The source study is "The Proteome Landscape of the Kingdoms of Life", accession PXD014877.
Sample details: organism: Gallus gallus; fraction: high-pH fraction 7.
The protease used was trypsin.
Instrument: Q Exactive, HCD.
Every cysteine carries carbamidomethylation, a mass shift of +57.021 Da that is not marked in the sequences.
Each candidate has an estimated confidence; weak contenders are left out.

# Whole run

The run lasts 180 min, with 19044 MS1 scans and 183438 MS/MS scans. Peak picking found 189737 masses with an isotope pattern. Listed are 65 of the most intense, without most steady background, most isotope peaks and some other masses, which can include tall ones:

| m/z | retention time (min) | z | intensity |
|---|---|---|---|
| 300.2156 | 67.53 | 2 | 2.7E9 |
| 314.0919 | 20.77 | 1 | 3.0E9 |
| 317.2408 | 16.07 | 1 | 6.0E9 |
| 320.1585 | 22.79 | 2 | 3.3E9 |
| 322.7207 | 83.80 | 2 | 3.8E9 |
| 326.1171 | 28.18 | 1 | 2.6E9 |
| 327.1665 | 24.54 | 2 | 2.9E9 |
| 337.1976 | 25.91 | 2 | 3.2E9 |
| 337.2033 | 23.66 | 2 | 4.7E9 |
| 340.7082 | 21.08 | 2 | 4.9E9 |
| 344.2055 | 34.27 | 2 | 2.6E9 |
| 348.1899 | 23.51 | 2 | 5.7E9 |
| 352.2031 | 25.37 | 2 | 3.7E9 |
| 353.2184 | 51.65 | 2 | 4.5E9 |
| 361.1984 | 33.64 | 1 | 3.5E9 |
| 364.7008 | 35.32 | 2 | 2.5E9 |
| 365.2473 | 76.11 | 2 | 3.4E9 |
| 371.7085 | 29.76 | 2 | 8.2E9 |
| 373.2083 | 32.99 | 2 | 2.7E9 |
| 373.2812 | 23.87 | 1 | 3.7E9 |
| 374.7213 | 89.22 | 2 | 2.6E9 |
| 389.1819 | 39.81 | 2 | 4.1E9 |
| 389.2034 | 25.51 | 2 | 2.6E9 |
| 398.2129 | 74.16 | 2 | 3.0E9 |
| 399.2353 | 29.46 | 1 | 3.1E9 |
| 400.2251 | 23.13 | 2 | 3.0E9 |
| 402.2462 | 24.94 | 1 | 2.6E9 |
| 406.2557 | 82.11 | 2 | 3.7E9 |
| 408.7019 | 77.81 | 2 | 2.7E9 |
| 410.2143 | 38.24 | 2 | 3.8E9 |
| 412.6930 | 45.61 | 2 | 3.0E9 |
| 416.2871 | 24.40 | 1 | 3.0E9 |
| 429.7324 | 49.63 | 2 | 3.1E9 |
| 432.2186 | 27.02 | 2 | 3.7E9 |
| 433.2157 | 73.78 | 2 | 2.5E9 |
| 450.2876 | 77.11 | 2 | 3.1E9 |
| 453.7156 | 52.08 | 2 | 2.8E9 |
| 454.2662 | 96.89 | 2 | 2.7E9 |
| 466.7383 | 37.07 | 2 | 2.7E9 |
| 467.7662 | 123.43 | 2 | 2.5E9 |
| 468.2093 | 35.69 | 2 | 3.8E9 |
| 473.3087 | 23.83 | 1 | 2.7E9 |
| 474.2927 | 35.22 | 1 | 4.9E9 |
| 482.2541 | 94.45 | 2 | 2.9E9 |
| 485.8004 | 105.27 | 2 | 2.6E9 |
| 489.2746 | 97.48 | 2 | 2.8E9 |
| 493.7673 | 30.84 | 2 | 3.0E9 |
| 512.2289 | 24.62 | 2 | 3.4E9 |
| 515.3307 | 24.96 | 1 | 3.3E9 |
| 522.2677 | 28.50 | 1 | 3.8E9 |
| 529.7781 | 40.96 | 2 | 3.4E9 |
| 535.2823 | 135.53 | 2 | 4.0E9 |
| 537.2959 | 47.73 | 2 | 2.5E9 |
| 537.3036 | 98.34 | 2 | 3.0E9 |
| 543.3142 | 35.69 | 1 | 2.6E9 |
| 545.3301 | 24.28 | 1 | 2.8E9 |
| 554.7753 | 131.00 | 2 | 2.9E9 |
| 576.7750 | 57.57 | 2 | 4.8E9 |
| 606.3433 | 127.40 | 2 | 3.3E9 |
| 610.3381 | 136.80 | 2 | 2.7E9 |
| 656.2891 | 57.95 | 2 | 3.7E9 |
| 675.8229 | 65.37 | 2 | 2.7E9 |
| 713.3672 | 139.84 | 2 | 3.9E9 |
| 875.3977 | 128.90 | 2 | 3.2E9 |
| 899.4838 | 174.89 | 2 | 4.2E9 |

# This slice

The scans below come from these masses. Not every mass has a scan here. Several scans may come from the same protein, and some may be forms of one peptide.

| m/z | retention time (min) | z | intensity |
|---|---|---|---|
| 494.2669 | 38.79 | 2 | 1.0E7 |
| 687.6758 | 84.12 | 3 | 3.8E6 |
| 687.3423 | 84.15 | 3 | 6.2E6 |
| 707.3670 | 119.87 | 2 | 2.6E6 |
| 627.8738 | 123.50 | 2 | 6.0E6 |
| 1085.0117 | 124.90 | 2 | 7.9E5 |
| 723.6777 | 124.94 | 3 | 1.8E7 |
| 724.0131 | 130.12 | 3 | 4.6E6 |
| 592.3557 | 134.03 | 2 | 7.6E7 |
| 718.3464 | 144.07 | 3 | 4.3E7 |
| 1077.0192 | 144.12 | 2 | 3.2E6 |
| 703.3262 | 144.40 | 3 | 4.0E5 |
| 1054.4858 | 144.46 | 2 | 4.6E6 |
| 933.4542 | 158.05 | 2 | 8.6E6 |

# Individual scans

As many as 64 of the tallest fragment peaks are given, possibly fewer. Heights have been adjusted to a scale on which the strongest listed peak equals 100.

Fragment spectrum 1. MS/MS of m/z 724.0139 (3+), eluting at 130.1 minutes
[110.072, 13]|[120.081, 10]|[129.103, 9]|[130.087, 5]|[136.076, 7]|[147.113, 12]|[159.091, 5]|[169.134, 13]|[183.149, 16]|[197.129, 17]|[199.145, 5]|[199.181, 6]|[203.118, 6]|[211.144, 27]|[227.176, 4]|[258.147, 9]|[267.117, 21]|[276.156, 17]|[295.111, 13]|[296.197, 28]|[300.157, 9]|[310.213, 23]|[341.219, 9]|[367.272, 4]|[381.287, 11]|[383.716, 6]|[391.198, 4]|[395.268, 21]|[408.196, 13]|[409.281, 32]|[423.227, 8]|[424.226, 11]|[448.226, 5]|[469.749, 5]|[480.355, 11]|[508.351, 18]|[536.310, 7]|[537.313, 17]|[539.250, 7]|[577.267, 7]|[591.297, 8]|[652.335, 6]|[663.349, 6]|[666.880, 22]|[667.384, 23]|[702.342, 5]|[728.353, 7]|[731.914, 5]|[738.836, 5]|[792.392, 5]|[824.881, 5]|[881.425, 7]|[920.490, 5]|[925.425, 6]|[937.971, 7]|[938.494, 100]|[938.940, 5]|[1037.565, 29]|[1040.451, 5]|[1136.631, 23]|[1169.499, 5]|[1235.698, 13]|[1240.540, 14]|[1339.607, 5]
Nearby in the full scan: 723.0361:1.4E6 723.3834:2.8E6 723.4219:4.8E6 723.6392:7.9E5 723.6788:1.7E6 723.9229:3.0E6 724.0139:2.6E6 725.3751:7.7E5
Possible peptides: {"M(+15.99)FLLATHVAEDGSEISSSMK via the M+1 peak": "very high"}
Fragment matches: a2 (267.117), y12 (1240.540), b2 (295.111), b3 (408.196), imm(H) (110.072), y1 (147.113), imm(F) (120.081), y1-H2O (129.103), internal-VAE (300.157), y17^2 (881.425), y5 (539.250), y18^2 (937.971), y9 (925.425), y6 (652.335), y10 (1040.451), y11 (1169.499), y1-NH3 (130.087), prec-CH4SO^3 (702.342), y13 (1339.607), y14^2 (738.836), y16^2 (824.881)

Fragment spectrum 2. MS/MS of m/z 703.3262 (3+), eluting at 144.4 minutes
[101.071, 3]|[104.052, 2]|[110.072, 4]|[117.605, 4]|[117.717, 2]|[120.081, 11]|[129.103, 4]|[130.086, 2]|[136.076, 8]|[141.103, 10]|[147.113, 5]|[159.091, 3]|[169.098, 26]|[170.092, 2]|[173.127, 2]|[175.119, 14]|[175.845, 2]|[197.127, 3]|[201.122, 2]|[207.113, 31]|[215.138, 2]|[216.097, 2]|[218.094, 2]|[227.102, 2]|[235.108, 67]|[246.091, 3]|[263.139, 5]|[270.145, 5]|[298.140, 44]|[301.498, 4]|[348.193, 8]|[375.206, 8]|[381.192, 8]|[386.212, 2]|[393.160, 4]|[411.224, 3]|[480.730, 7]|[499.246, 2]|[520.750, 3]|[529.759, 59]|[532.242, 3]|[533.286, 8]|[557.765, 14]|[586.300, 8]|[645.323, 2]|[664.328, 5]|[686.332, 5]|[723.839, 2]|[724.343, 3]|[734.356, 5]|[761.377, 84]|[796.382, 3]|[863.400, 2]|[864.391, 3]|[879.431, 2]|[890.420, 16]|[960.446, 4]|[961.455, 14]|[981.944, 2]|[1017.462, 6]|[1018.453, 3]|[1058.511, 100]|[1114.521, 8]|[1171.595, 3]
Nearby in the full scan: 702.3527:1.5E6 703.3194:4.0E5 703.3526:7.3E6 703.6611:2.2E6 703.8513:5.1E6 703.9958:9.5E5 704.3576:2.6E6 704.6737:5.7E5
Possible peptides: {"NMFLQMGTAPGPEGACDLAK": "high"}
Fragment matches: y11^2 (557.765), imm(F) (120.081), y11 (1114.521), y9^2 (480.730), y10 (1017.462), y1 (147.113), y7 (734.356), b3 (393.160), y1-H2O (129.103), y9 (960.446), b2 (246.091), imm(Q) (101.071), a2 (218.094), y8 (863.400), y2-NH3 (201.122), imm(M) (104.052), y1-NH3 (130.086)

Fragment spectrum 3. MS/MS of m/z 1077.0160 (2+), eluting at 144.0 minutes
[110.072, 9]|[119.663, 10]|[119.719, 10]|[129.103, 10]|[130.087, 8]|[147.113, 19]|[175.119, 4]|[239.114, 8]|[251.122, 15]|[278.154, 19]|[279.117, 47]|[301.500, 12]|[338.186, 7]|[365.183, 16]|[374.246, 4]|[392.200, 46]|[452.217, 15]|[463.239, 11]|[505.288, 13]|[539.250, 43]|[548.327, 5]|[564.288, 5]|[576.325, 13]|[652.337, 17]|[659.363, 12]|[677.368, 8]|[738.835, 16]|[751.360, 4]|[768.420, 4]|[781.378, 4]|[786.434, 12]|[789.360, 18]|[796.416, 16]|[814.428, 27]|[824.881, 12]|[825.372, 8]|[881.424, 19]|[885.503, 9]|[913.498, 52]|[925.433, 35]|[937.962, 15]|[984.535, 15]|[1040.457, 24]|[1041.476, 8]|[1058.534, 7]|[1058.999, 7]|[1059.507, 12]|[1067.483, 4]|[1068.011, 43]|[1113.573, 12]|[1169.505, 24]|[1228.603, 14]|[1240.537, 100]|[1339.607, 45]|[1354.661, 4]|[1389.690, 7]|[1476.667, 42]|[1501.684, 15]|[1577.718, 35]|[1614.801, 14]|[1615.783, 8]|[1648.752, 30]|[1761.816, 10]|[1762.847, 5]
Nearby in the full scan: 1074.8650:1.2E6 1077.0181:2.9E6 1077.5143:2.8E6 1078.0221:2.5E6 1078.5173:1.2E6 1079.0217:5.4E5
Possible peptides: {"MFLLATHVAEDGSEISSSMK": "very high"}
Fragment matches: y12 (1240.537), b8 (913.498), b2 (279.117), b3 (392.200), y13 (1339.607), prec-H2O^2 (1068.011), y5 (539.250), y14 (1476.667), y9 (925.433), y15 (1577.718), y16 (1648.752), b7 (814.428), y11 (1169.505), y10 (1040.457), y1 (147.113), y2 (278.154), y17^2 (881.424), y15^2 (789.360), y6 (652.337), y14^2 (738.835), y3 (365.183), b7-H2O (796.416), b14 (1501.684), y18^2 (937.962), b9 (984.535), a2 (251.122), y4 (452.217), b15 (1614.801), b11 (1228.603), b4 (505.288), b5 (576.325), y16^2 (824.881), a7 (786.434), b10 (1113.573), b6-H2O (659.363), y1-H2O (129.103), y17 (1761.816), imm(H) (110.072), a8 (885.503), b6 (677.368), internal-TH (239.114), y1-NH3 (130.087), a5 (548.327), y7 (781.378), b14^2 (751.360), b13-H2O (1354.661), internal-FLL (374.246)

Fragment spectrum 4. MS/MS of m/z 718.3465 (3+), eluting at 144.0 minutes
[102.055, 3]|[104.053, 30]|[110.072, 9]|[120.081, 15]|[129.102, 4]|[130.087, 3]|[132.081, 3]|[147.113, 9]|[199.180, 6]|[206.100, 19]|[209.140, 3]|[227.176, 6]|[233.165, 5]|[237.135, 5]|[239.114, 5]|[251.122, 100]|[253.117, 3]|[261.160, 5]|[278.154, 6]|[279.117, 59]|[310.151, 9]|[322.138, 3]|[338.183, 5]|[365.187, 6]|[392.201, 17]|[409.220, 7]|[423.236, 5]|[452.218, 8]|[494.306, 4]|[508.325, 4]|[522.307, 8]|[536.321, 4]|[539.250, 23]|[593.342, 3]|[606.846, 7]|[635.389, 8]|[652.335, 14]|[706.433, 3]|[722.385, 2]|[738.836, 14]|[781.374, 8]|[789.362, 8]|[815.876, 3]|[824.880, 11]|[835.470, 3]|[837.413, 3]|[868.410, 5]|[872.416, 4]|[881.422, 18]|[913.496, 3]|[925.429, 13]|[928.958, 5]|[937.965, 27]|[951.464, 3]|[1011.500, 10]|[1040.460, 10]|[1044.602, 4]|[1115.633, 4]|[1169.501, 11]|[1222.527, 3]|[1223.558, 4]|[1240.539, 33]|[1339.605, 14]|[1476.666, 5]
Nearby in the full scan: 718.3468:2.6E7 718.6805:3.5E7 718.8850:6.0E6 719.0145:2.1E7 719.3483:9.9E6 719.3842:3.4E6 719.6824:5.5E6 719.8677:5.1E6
Same neutral mass as scan 3, in a different charge state and at about the same time. Shared peaks include scan 3's y12, y13, y14, y14^2, y15^2, y16^2, y17^2 and y18^2.
Possible peptides: {"MFLLATHVAEDGSEISSSMK": "very high"}
Fragment matches: a2 (251.122), b2 (279.117), y12 (1240.539), imm(M) (104.053), y18^2 (937.965), y5 (539.250), y17^2 (881.422), b3 (392.201), imm(F) (120.081), y13 (1339.605), y6 (652.335), y14^2 (738.836), y9 (925.429), y16^2 (824.880), y11 (1169.501), y10 (1040.460), y19^2 (1011.500), y1 (147.113), imm(H) (110.072), internal-ATH (310.151), y7 (781.374), y4 (452.218), y15^2 (789.362), internal-ATHV (409.220), internal-LL-CO (199.180), y3 (365.187), y2 (278.154), internal-LL (227.176), internal-FL (261.160), internal-TH (239.114), internal-HV (237.135), y18-H2O^2 (928.958), internal-LATH (423.236), y14 (1476.666), internal-FL-CO (233.165), y8 (868.410), internal-THV (338.183), y1-H2O (129.102), y17-H2O^2 (872.416), y1-NH3 (130.087), internal-HV-CO (209.140), imm(E) (102.055), y12-H2O (1222.527), b8 (913.496), y16-H2O^2 (815.876)

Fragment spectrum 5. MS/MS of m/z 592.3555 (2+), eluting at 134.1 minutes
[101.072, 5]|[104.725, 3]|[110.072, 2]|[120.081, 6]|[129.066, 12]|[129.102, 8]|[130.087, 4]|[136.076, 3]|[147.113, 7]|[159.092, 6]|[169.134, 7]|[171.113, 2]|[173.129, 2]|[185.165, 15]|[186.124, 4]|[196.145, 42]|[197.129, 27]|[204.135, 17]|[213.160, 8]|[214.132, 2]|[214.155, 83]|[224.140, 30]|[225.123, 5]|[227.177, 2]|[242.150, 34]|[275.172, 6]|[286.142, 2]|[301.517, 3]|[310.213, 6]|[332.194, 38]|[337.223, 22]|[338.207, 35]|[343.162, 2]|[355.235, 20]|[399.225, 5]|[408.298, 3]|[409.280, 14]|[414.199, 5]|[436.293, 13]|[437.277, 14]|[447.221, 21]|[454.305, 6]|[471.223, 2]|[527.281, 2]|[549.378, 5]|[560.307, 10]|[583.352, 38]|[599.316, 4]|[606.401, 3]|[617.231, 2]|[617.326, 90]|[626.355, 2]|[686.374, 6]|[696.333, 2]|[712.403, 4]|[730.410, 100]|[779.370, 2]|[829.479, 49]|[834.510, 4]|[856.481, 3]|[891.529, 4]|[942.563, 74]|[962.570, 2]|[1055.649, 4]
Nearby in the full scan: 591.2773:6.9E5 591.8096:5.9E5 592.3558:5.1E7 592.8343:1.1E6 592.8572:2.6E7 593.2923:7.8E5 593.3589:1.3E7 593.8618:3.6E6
Possible peptides: {"QILVLGLDGAGK": "very high"}
Fragment matches: y8 (730.410), y7 (617.326), a2 (214.155), y10 (942.563), y9 (829.479), prec-H2O^2 (583.352), y4 (332.194), b3-NH3 (338.207), b2 (242.150), b2-H2O (224.140), b3-H2O (337.223), y5 (447.221), b3 (355.235), y2 (204.135), internal-LV-CO (185.165), b4-NH3 (437.277), b4-H2O (436.293), internal-GA (129.066), y6 (560.307), y1-H2O (129.102), internal-LV (213.160), y1 (147.113), y3 (275.172), b4 (454.305), b2-NH3 (225.123), b5-H2O (549.378), a1 (101.072), internal-LGLD (399.225), b8-H2O (834.510), y2-H2O (186.124), y8-H2O (712.403), y1-NH3 (130.087), y7-H2O (599.316), b9-H2O (891.529), y11 (1055.649), b6-H2O (606.401), internal-LG (171.113), b10-H2O (962.570), internal-GLDG (343.162), internal-GLD (286.142), internal-IL (227.177)

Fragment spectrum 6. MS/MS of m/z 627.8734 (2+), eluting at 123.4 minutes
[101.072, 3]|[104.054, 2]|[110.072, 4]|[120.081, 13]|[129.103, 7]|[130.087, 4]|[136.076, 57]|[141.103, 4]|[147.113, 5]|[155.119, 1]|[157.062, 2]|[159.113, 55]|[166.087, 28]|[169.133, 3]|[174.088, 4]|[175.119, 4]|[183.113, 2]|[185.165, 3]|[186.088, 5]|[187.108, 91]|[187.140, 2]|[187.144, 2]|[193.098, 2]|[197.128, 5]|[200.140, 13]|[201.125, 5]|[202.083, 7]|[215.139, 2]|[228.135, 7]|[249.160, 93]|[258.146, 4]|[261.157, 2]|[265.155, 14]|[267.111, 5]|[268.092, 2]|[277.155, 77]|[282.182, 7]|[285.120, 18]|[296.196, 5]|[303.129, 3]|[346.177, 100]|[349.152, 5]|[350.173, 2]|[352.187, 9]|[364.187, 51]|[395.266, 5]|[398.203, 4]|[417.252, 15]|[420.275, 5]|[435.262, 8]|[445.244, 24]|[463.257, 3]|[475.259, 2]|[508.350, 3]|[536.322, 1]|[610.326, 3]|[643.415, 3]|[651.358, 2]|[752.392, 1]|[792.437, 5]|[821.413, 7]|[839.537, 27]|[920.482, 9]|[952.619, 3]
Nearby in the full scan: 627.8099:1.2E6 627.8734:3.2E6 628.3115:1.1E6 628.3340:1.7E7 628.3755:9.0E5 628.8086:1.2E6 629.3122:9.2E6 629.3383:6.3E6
Possible peptides: {"NSTLPVVVLANK": "moderate"}
Fragment matches: y8 (839.537), b3-H2O (285.120), y1-H2O (129.103), b2 (202.083), y1 (147.113), y8^2 (420.275), a2 (174.088), b4-H2O (398.203), y1-NH3 (130.087), y9 (952.619), b3 (303.129), y6 (643.415), y2 (261.157)

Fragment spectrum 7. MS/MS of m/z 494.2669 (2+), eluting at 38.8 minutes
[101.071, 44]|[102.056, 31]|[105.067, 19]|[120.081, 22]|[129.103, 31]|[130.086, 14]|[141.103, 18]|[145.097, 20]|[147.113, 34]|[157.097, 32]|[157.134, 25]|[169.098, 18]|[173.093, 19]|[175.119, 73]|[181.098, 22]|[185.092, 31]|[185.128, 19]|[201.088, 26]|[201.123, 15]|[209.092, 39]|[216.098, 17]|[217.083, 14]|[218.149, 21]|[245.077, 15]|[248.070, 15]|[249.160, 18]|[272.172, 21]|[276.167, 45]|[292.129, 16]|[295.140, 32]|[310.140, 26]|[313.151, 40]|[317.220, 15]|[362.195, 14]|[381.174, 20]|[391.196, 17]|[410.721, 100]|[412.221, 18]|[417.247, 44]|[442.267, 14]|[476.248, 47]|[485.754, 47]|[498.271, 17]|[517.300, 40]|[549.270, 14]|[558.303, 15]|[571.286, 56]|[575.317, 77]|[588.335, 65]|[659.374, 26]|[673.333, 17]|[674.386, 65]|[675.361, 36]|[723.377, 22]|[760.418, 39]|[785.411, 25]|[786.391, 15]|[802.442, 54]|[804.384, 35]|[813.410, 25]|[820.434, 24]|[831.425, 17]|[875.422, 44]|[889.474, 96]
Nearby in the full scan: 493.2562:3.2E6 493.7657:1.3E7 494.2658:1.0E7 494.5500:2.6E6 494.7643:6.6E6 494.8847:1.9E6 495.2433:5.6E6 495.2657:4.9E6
Possible peptides: {"EPTAAAEVAK via the M+1 peak": "high"}
Fragment matches: y6 (588.335), y5 (517.300), y8 (760.418), b2-H2O (209.092), y1 (147.113), y1-H2O (129.103), a1 (102.056), b3-H2O (310.140), y7 (659.374), y2 (218.149), b4-H2O (381.174), y3 (317.220), y2-NH3 (201.123), y1-NH3 (130.086)
Likely co-fragmented peptide: PSQVVAETR, 2+, precursor 493.77. Ions: y1 (175.119), b2 (185.092), y2 (276.167), b3 (313.151), b4 (412.221), y4 (476.248), y5 (575.317), y6 (674.386), y7 (802.442), y8 (889.474)

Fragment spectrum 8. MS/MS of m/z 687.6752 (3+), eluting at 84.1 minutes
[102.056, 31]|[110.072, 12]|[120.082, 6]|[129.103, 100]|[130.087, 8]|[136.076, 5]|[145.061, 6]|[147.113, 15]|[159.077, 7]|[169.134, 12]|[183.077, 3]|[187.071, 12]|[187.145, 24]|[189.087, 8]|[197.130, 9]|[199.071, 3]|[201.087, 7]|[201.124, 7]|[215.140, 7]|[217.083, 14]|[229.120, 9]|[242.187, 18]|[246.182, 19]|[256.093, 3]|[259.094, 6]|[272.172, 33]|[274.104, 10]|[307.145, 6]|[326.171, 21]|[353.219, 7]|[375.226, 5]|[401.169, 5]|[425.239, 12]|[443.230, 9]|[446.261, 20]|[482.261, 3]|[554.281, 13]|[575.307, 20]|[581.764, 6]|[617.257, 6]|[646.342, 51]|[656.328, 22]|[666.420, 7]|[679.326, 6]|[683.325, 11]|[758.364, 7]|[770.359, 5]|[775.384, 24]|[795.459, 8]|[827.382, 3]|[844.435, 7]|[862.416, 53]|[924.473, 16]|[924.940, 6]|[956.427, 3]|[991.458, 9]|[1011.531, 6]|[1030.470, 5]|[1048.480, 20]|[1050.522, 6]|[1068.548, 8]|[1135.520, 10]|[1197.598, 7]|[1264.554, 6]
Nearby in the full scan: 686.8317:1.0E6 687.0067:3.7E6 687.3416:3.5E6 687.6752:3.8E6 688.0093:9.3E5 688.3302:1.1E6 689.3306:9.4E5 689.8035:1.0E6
Possible peptides: {"IKPVEVEESGESEAEAEVK via the M+2 peak": "very high"}
Fragment matches: y1-H2O (129.103), y8 (862.416), y6 (646.342), imm(E) (102.056), y7 (775.384), internal-PVE (326.171), y4 (446.261), y5 (575.307), y10 (1048.480), y2 (246.182), b2 (242.187), y1 (147.113), internal-PVEVE (554.281), internal-PVEV (425.239), internal-PVEVEE (683.325), y11 (1135.520), internal-ESG (274.104), y9 (991.458), b7 (795.459), y1-NH3 (130.087), b11 (1197.598), b6 (666.420), y7-NH3 (758.364), b9 (1011.531), y12 (1264.554), internal-EAEA (401.169), y10-H2O (1030.470), y3 (375.226), internal-ESG-H2O (256.093)

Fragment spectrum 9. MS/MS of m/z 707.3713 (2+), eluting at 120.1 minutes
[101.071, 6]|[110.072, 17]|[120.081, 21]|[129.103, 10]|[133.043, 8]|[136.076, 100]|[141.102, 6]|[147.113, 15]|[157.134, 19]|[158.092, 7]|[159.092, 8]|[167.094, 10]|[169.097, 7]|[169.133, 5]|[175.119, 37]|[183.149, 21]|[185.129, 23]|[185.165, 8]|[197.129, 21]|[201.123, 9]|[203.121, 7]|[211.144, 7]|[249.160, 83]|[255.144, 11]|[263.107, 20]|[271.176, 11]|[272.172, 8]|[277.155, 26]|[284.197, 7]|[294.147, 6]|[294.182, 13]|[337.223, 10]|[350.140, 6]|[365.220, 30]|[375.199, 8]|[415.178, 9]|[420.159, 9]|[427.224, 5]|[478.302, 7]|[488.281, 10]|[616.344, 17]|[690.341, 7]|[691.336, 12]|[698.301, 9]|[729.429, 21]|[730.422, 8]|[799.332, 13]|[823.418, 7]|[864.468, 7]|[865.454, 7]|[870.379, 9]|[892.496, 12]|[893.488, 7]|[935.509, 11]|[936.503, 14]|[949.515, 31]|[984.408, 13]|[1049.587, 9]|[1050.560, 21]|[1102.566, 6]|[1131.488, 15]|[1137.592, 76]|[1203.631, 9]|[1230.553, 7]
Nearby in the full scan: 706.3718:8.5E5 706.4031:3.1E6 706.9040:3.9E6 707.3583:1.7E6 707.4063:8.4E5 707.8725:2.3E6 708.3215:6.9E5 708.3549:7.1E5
Possible peptides: {"YLSTGYLQIAER": "very high"}
Fragment matches: imm(Y) (136.076), a2 (249.160), y10 (1137.592), y1 (175.119), y8 (949.515), y6^2 (365.220), b2 (277.155), internal-IA (185.129), y9 (1050.560), y6 (729.429), internal-IA-CO (157.134), y5 (616.344), y7 (892.496), y4 (488.281), internal-LS (201.123), y3 (375.199), y1-NH3 (158.092), imm(Q) (101.071)

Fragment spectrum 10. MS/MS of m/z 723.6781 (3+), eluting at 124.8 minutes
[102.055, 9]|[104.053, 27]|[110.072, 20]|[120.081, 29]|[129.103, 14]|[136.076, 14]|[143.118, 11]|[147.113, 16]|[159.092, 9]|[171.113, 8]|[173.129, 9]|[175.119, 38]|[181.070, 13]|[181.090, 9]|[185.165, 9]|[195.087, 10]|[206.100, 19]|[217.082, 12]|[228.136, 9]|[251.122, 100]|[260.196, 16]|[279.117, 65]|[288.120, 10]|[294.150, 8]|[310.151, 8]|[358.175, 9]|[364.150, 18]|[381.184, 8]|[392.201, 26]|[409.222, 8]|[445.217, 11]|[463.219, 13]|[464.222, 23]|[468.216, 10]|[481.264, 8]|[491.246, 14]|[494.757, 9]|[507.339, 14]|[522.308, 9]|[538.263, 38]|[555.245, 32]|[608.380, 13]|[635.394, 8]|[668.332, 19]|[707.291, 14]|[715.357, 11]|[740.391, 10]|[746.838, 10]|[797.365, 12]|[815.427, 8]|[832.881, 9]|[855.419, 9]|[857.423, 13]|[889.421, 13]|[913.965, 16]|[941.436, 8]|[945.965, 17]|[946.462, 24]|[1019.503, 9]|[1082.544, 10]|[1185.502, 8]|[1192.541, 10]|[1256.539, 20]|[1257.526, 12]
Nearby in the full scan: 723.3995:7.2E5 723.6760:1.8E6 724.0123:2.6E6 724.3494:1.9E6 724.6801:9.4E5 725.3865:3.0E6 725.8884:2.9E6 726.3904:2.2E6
Compared with scan 4, this peptide measures about 15.99 Da heavier. Shared peaks include scan 4's b2, b3 and y1. Shifted by that mass: scan 4's y2 to 294.150, y3 to 381.184, y4 to 468.216, y5 to 555.245, y6 to 668.332.
Possible peptides: {"MFLLATHVAEDGSEISSSM(+15.99)K": "very high"}
Fragment matches: a2 (251.122), b2 (279.117), y5 (555.245), imm(F) (120.081), imm(M) (104.053), b3 (392.201), y18^2 M+1 (946.462), y12 (1256.539), imm(H) (110.072), y6 (668.332), y3-NH3 (364.150), y18^2 (945.965), y18-CH4SO^2 (913.965), y1 (147.113), y5-CH4SO (491.246), y1-H2O (129.103), y17^2 (889.421), y17-CH4SO^2 (857.423), y7 (797.365), internal-SE (217.082), internal-VA-CO (143.118), y4 (468.216), y12-CH4SO (1192.541), y14^2 (746.838), imm(E) (102.055), y19^2 (1019.503), y16^2 (832.881), internal-ATHV (409.222), internal-VA (171.113), y11 (1185.502), internal-ATH (310.151), y3 (381.184), y2 (294.150), y9 (941.436)

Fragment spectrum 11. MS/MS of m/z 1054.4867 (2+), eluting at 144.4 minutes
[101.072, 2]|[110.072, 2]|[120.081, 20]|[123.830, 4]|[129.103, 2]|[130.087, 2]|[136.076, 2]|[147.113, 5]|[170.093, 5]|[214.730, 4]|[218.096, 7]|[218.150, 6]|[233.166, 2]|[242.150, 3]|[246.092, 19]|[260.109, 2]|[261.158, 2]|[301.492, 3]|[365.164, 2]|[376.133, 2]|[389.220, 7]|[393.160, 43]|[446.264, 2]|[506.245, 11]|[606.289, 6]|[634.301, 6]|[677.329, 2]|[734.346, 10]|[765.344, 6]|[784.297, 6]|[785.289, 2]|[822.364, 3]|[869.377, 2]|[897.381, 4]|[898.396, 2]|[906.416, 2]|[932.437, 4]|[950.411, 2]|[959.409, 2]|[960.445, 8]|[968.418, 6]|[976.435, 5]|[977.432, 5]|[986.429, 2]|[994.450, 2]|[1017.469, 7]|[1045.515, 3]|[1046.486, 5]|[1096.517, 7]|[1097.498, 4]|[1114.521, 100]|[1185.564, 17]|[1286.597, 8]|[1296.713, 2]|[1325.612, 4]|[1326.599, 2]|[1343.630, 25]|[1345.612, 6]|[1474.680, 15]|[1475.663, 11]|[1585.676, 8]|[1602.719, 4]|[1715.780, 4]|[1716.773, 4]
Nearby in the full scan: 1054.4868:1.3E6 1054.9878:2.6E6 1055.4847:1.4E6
Same neutral mass as scan 2, in a different charge state and at about the same time. The peaks in common include that scan's b2, b3, y1, y7, y9, y10 and y11.
Possible peptides: {"NMFLQMGTAPGPEGACDLAK": "very high"}
Fragment matches: y11 (1114.521), b3 (393.160), y14 (1343.630), imm(F) (120.081), b2 (246.092), y12 (1185.564), y15 (1474.680), b4 (506.245), y7 (734.346), y13 (1286.597), y9 (960.445), y10 (1017.469), y11-H2O (1096.517), a2 (218.096), internal-FLQ (389.220), b5 (634.301), y2 (218.150), b6 (765.344), y5 (606.289), b9-NH3 (977.432), y1 (147.113), b9-H2O (976.435), y16 (1602.719), y14-H2O (1325.612), y11-NH3 (1097.498), internal-LQ (242.150), b7 (822.364), y1-NH3 (130.087), b9 (994.450), internal-FL (261.158), y4 (446.264), a3 (365.164), imm(Q) (101.072), y1-H2O (129.103), y6 (677.329), y14-NH3 (1326.599), b3-NH3 (376.133), internal-FL-CO (233.166), internal-QM (260.109)

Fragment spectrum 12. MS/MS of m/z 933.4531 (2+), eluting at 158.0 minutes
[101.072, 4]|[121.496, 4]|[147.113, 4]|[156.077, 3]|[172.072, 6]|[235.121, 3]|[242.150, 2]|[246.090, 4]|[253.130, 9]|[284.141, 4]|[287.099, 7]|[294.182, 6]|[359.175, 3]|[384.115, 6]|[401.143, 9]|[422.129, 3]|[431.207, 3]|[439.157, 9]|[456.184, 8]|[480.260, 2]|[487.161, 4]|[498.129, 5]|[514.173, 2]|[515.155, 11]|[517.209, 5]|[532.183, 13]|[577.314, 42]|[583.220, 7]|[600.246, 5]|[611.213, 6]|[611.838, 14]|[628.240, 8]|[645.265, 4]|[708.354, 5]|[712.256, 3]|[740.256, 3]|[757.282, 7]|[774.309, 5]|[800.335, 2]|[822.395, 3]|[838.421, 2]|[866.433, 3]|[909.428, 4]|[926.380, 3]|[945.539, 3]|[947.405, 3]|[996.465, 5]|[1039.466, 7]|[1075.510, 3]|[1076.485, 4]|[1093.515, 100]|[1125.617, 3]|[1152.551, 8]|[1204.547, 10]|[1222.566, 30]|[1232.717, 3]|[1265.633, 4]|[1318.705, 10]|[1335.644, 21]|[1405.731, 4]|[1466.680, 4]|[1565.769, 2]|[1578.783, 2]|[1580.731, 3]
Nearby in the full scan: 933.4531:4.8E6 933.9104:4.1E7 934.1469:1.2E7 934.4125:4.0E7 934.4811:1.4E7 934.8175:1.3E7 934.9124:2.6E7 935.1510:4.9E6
Possible peptides: {"TAQCSPEFSAGLELLSR": "high"}
Fragment matches: y12 (1318.705), b6-NH3 (628.240), b7-NH3 (757.282), b7 (774.309), b6 (645.265), y13 (1405.731), imm(Q) (101.072), y9 (945.539), y15-H2O^2 (838.421), y14 (1565.769)

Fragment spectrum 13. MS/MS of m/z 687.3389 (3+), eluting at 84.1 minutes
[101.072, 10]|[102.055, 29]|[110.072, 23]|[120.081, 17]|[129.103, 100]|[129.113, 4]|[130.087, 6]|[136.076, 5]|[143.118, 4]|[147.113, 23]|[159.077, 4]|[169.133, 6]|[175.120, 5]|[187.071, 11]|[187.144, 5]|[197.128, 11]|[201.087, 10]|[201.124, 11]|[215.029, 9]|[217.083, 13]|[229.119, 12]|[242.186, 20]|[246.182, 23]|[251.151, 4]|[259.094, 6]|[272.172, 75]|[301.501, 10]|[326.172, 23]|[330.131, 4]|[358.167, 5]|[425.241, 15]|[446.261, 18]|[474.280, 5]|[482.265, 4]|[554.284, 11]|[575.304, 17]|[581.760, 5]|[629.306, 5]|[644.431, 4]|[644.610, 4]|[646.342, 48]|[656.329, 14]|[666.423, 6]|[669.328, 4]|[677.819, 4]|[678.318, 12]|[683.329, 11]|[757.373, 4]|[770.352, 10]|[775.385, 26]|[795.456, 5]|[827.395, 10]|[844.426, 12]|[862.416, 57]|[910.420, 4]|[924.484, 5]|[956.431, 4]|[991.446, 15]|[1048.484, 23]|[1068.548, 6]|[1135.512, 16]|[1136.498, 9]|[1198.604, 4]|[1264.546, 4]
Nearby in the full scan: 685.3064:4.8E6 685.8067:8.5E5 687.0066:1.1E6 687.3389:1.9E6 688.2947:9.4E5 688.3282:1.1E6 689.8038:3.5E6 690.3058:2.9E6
Possible peptides: {"IKPVEVEESGESEAEAEVK via the M+1 peak": "very high"}
Fragment matches: y1-H2O (129.103), y8 (862.416), y6 (646.342), imm(E) (102.055), y7 (775.385), y1 (147.113), internal-PVE (326.172), y2 (246.182), y10 (1048.484), b2 (242.186), y4 (446.261), y5 (575.304), y11 (1135.512), internal-PVEV (425.241), internal-PVEVE (554.284), internal-PVEVEE (683.329), b6 (666.423), y1-NH3 (130.087), b10 (1068.548), b7 (795.456), y7-H2O (757.373), y12 (1264.546), internal-EAE (330.131)

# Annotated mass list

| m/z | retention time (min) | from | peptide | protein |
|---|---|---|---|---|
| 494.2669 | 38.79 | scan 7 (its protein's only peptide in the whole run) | EPTAAAEVAK via the M+1 peak | PPP1R19B (rests on one peptide) |
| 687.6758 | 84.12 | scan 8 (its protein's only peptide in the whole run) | IKPVEVEESGESEAEAEVK via the M+2 peak | PPP1R19B (rests on one peptide) |
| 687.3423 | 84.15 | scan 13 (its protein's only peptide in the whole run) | IKPVEVEESGESEAEAEVK via the M+1 peak | PPP1R19B (rests on one peptide) |
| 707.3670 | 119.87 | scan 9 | YLSTGYLQIAER | DTNBP1 |
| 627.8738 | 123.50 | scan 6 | NSTLPVVVLANK (uncertain) | ARL9, if the peptide is right |
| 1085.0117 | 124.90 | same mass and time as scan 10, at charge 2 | MFLLATHVAEDGSEISSSM(+15.99)K | ARL9 |
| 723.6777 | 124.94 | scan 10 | MFLLATHVAEDGSEISSSM(+15.99)K | ARL9 |
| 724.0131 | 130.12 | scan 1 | M(+15.99)FLLATHVAEDGSEISSSMK via the M+1 peak | ARL9 |
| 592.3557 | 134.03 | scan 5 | QILVLGLDGAGK | ARL9 |
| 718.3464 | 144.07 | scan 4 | MFLLATHVAEDGSEISSSMK | ARL9 |
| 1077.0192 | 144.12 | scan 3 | MFLLATHVAEDGSEISSSMK | ARL9 |
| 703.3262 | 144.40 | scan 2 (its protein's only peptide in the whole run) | NMFLQMGTAPGPEGACDLAK | PPP1R19B (rests on one peptide) |
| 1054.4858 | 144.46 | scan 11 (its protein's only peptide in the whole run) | NMFLQMGTAPGPEGACDLAK | PPP1R19B (rests on one peptide) |
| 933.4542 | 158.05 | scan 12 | TAQCSPEFSAGLELLSR | DTNBP1 |

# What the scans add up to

- Scans 1, 3, 4, 5 and 10: 2 peptides of ARF like GTPase 9 (ARL9, A0A8V0XLE9). These scans cover residues 52-63 and 186-205 of its 219 residues. Scan 6 may belong here too.
- Scans 2, 7, 8, 11 and 13: 3 peptides of Protein phosphatase 1 regulatory subunit 9B (PPP1R19B, A0A8V1A9K0). These scans cover residues 70-89 and 289-317 of its 788 residues.
- Scans 9 and 12: 2 peptides of Dysbindin (DTNBP1, Q5ZKM0). These scans cover residues 37-53 and 209-220 of its 351 residues.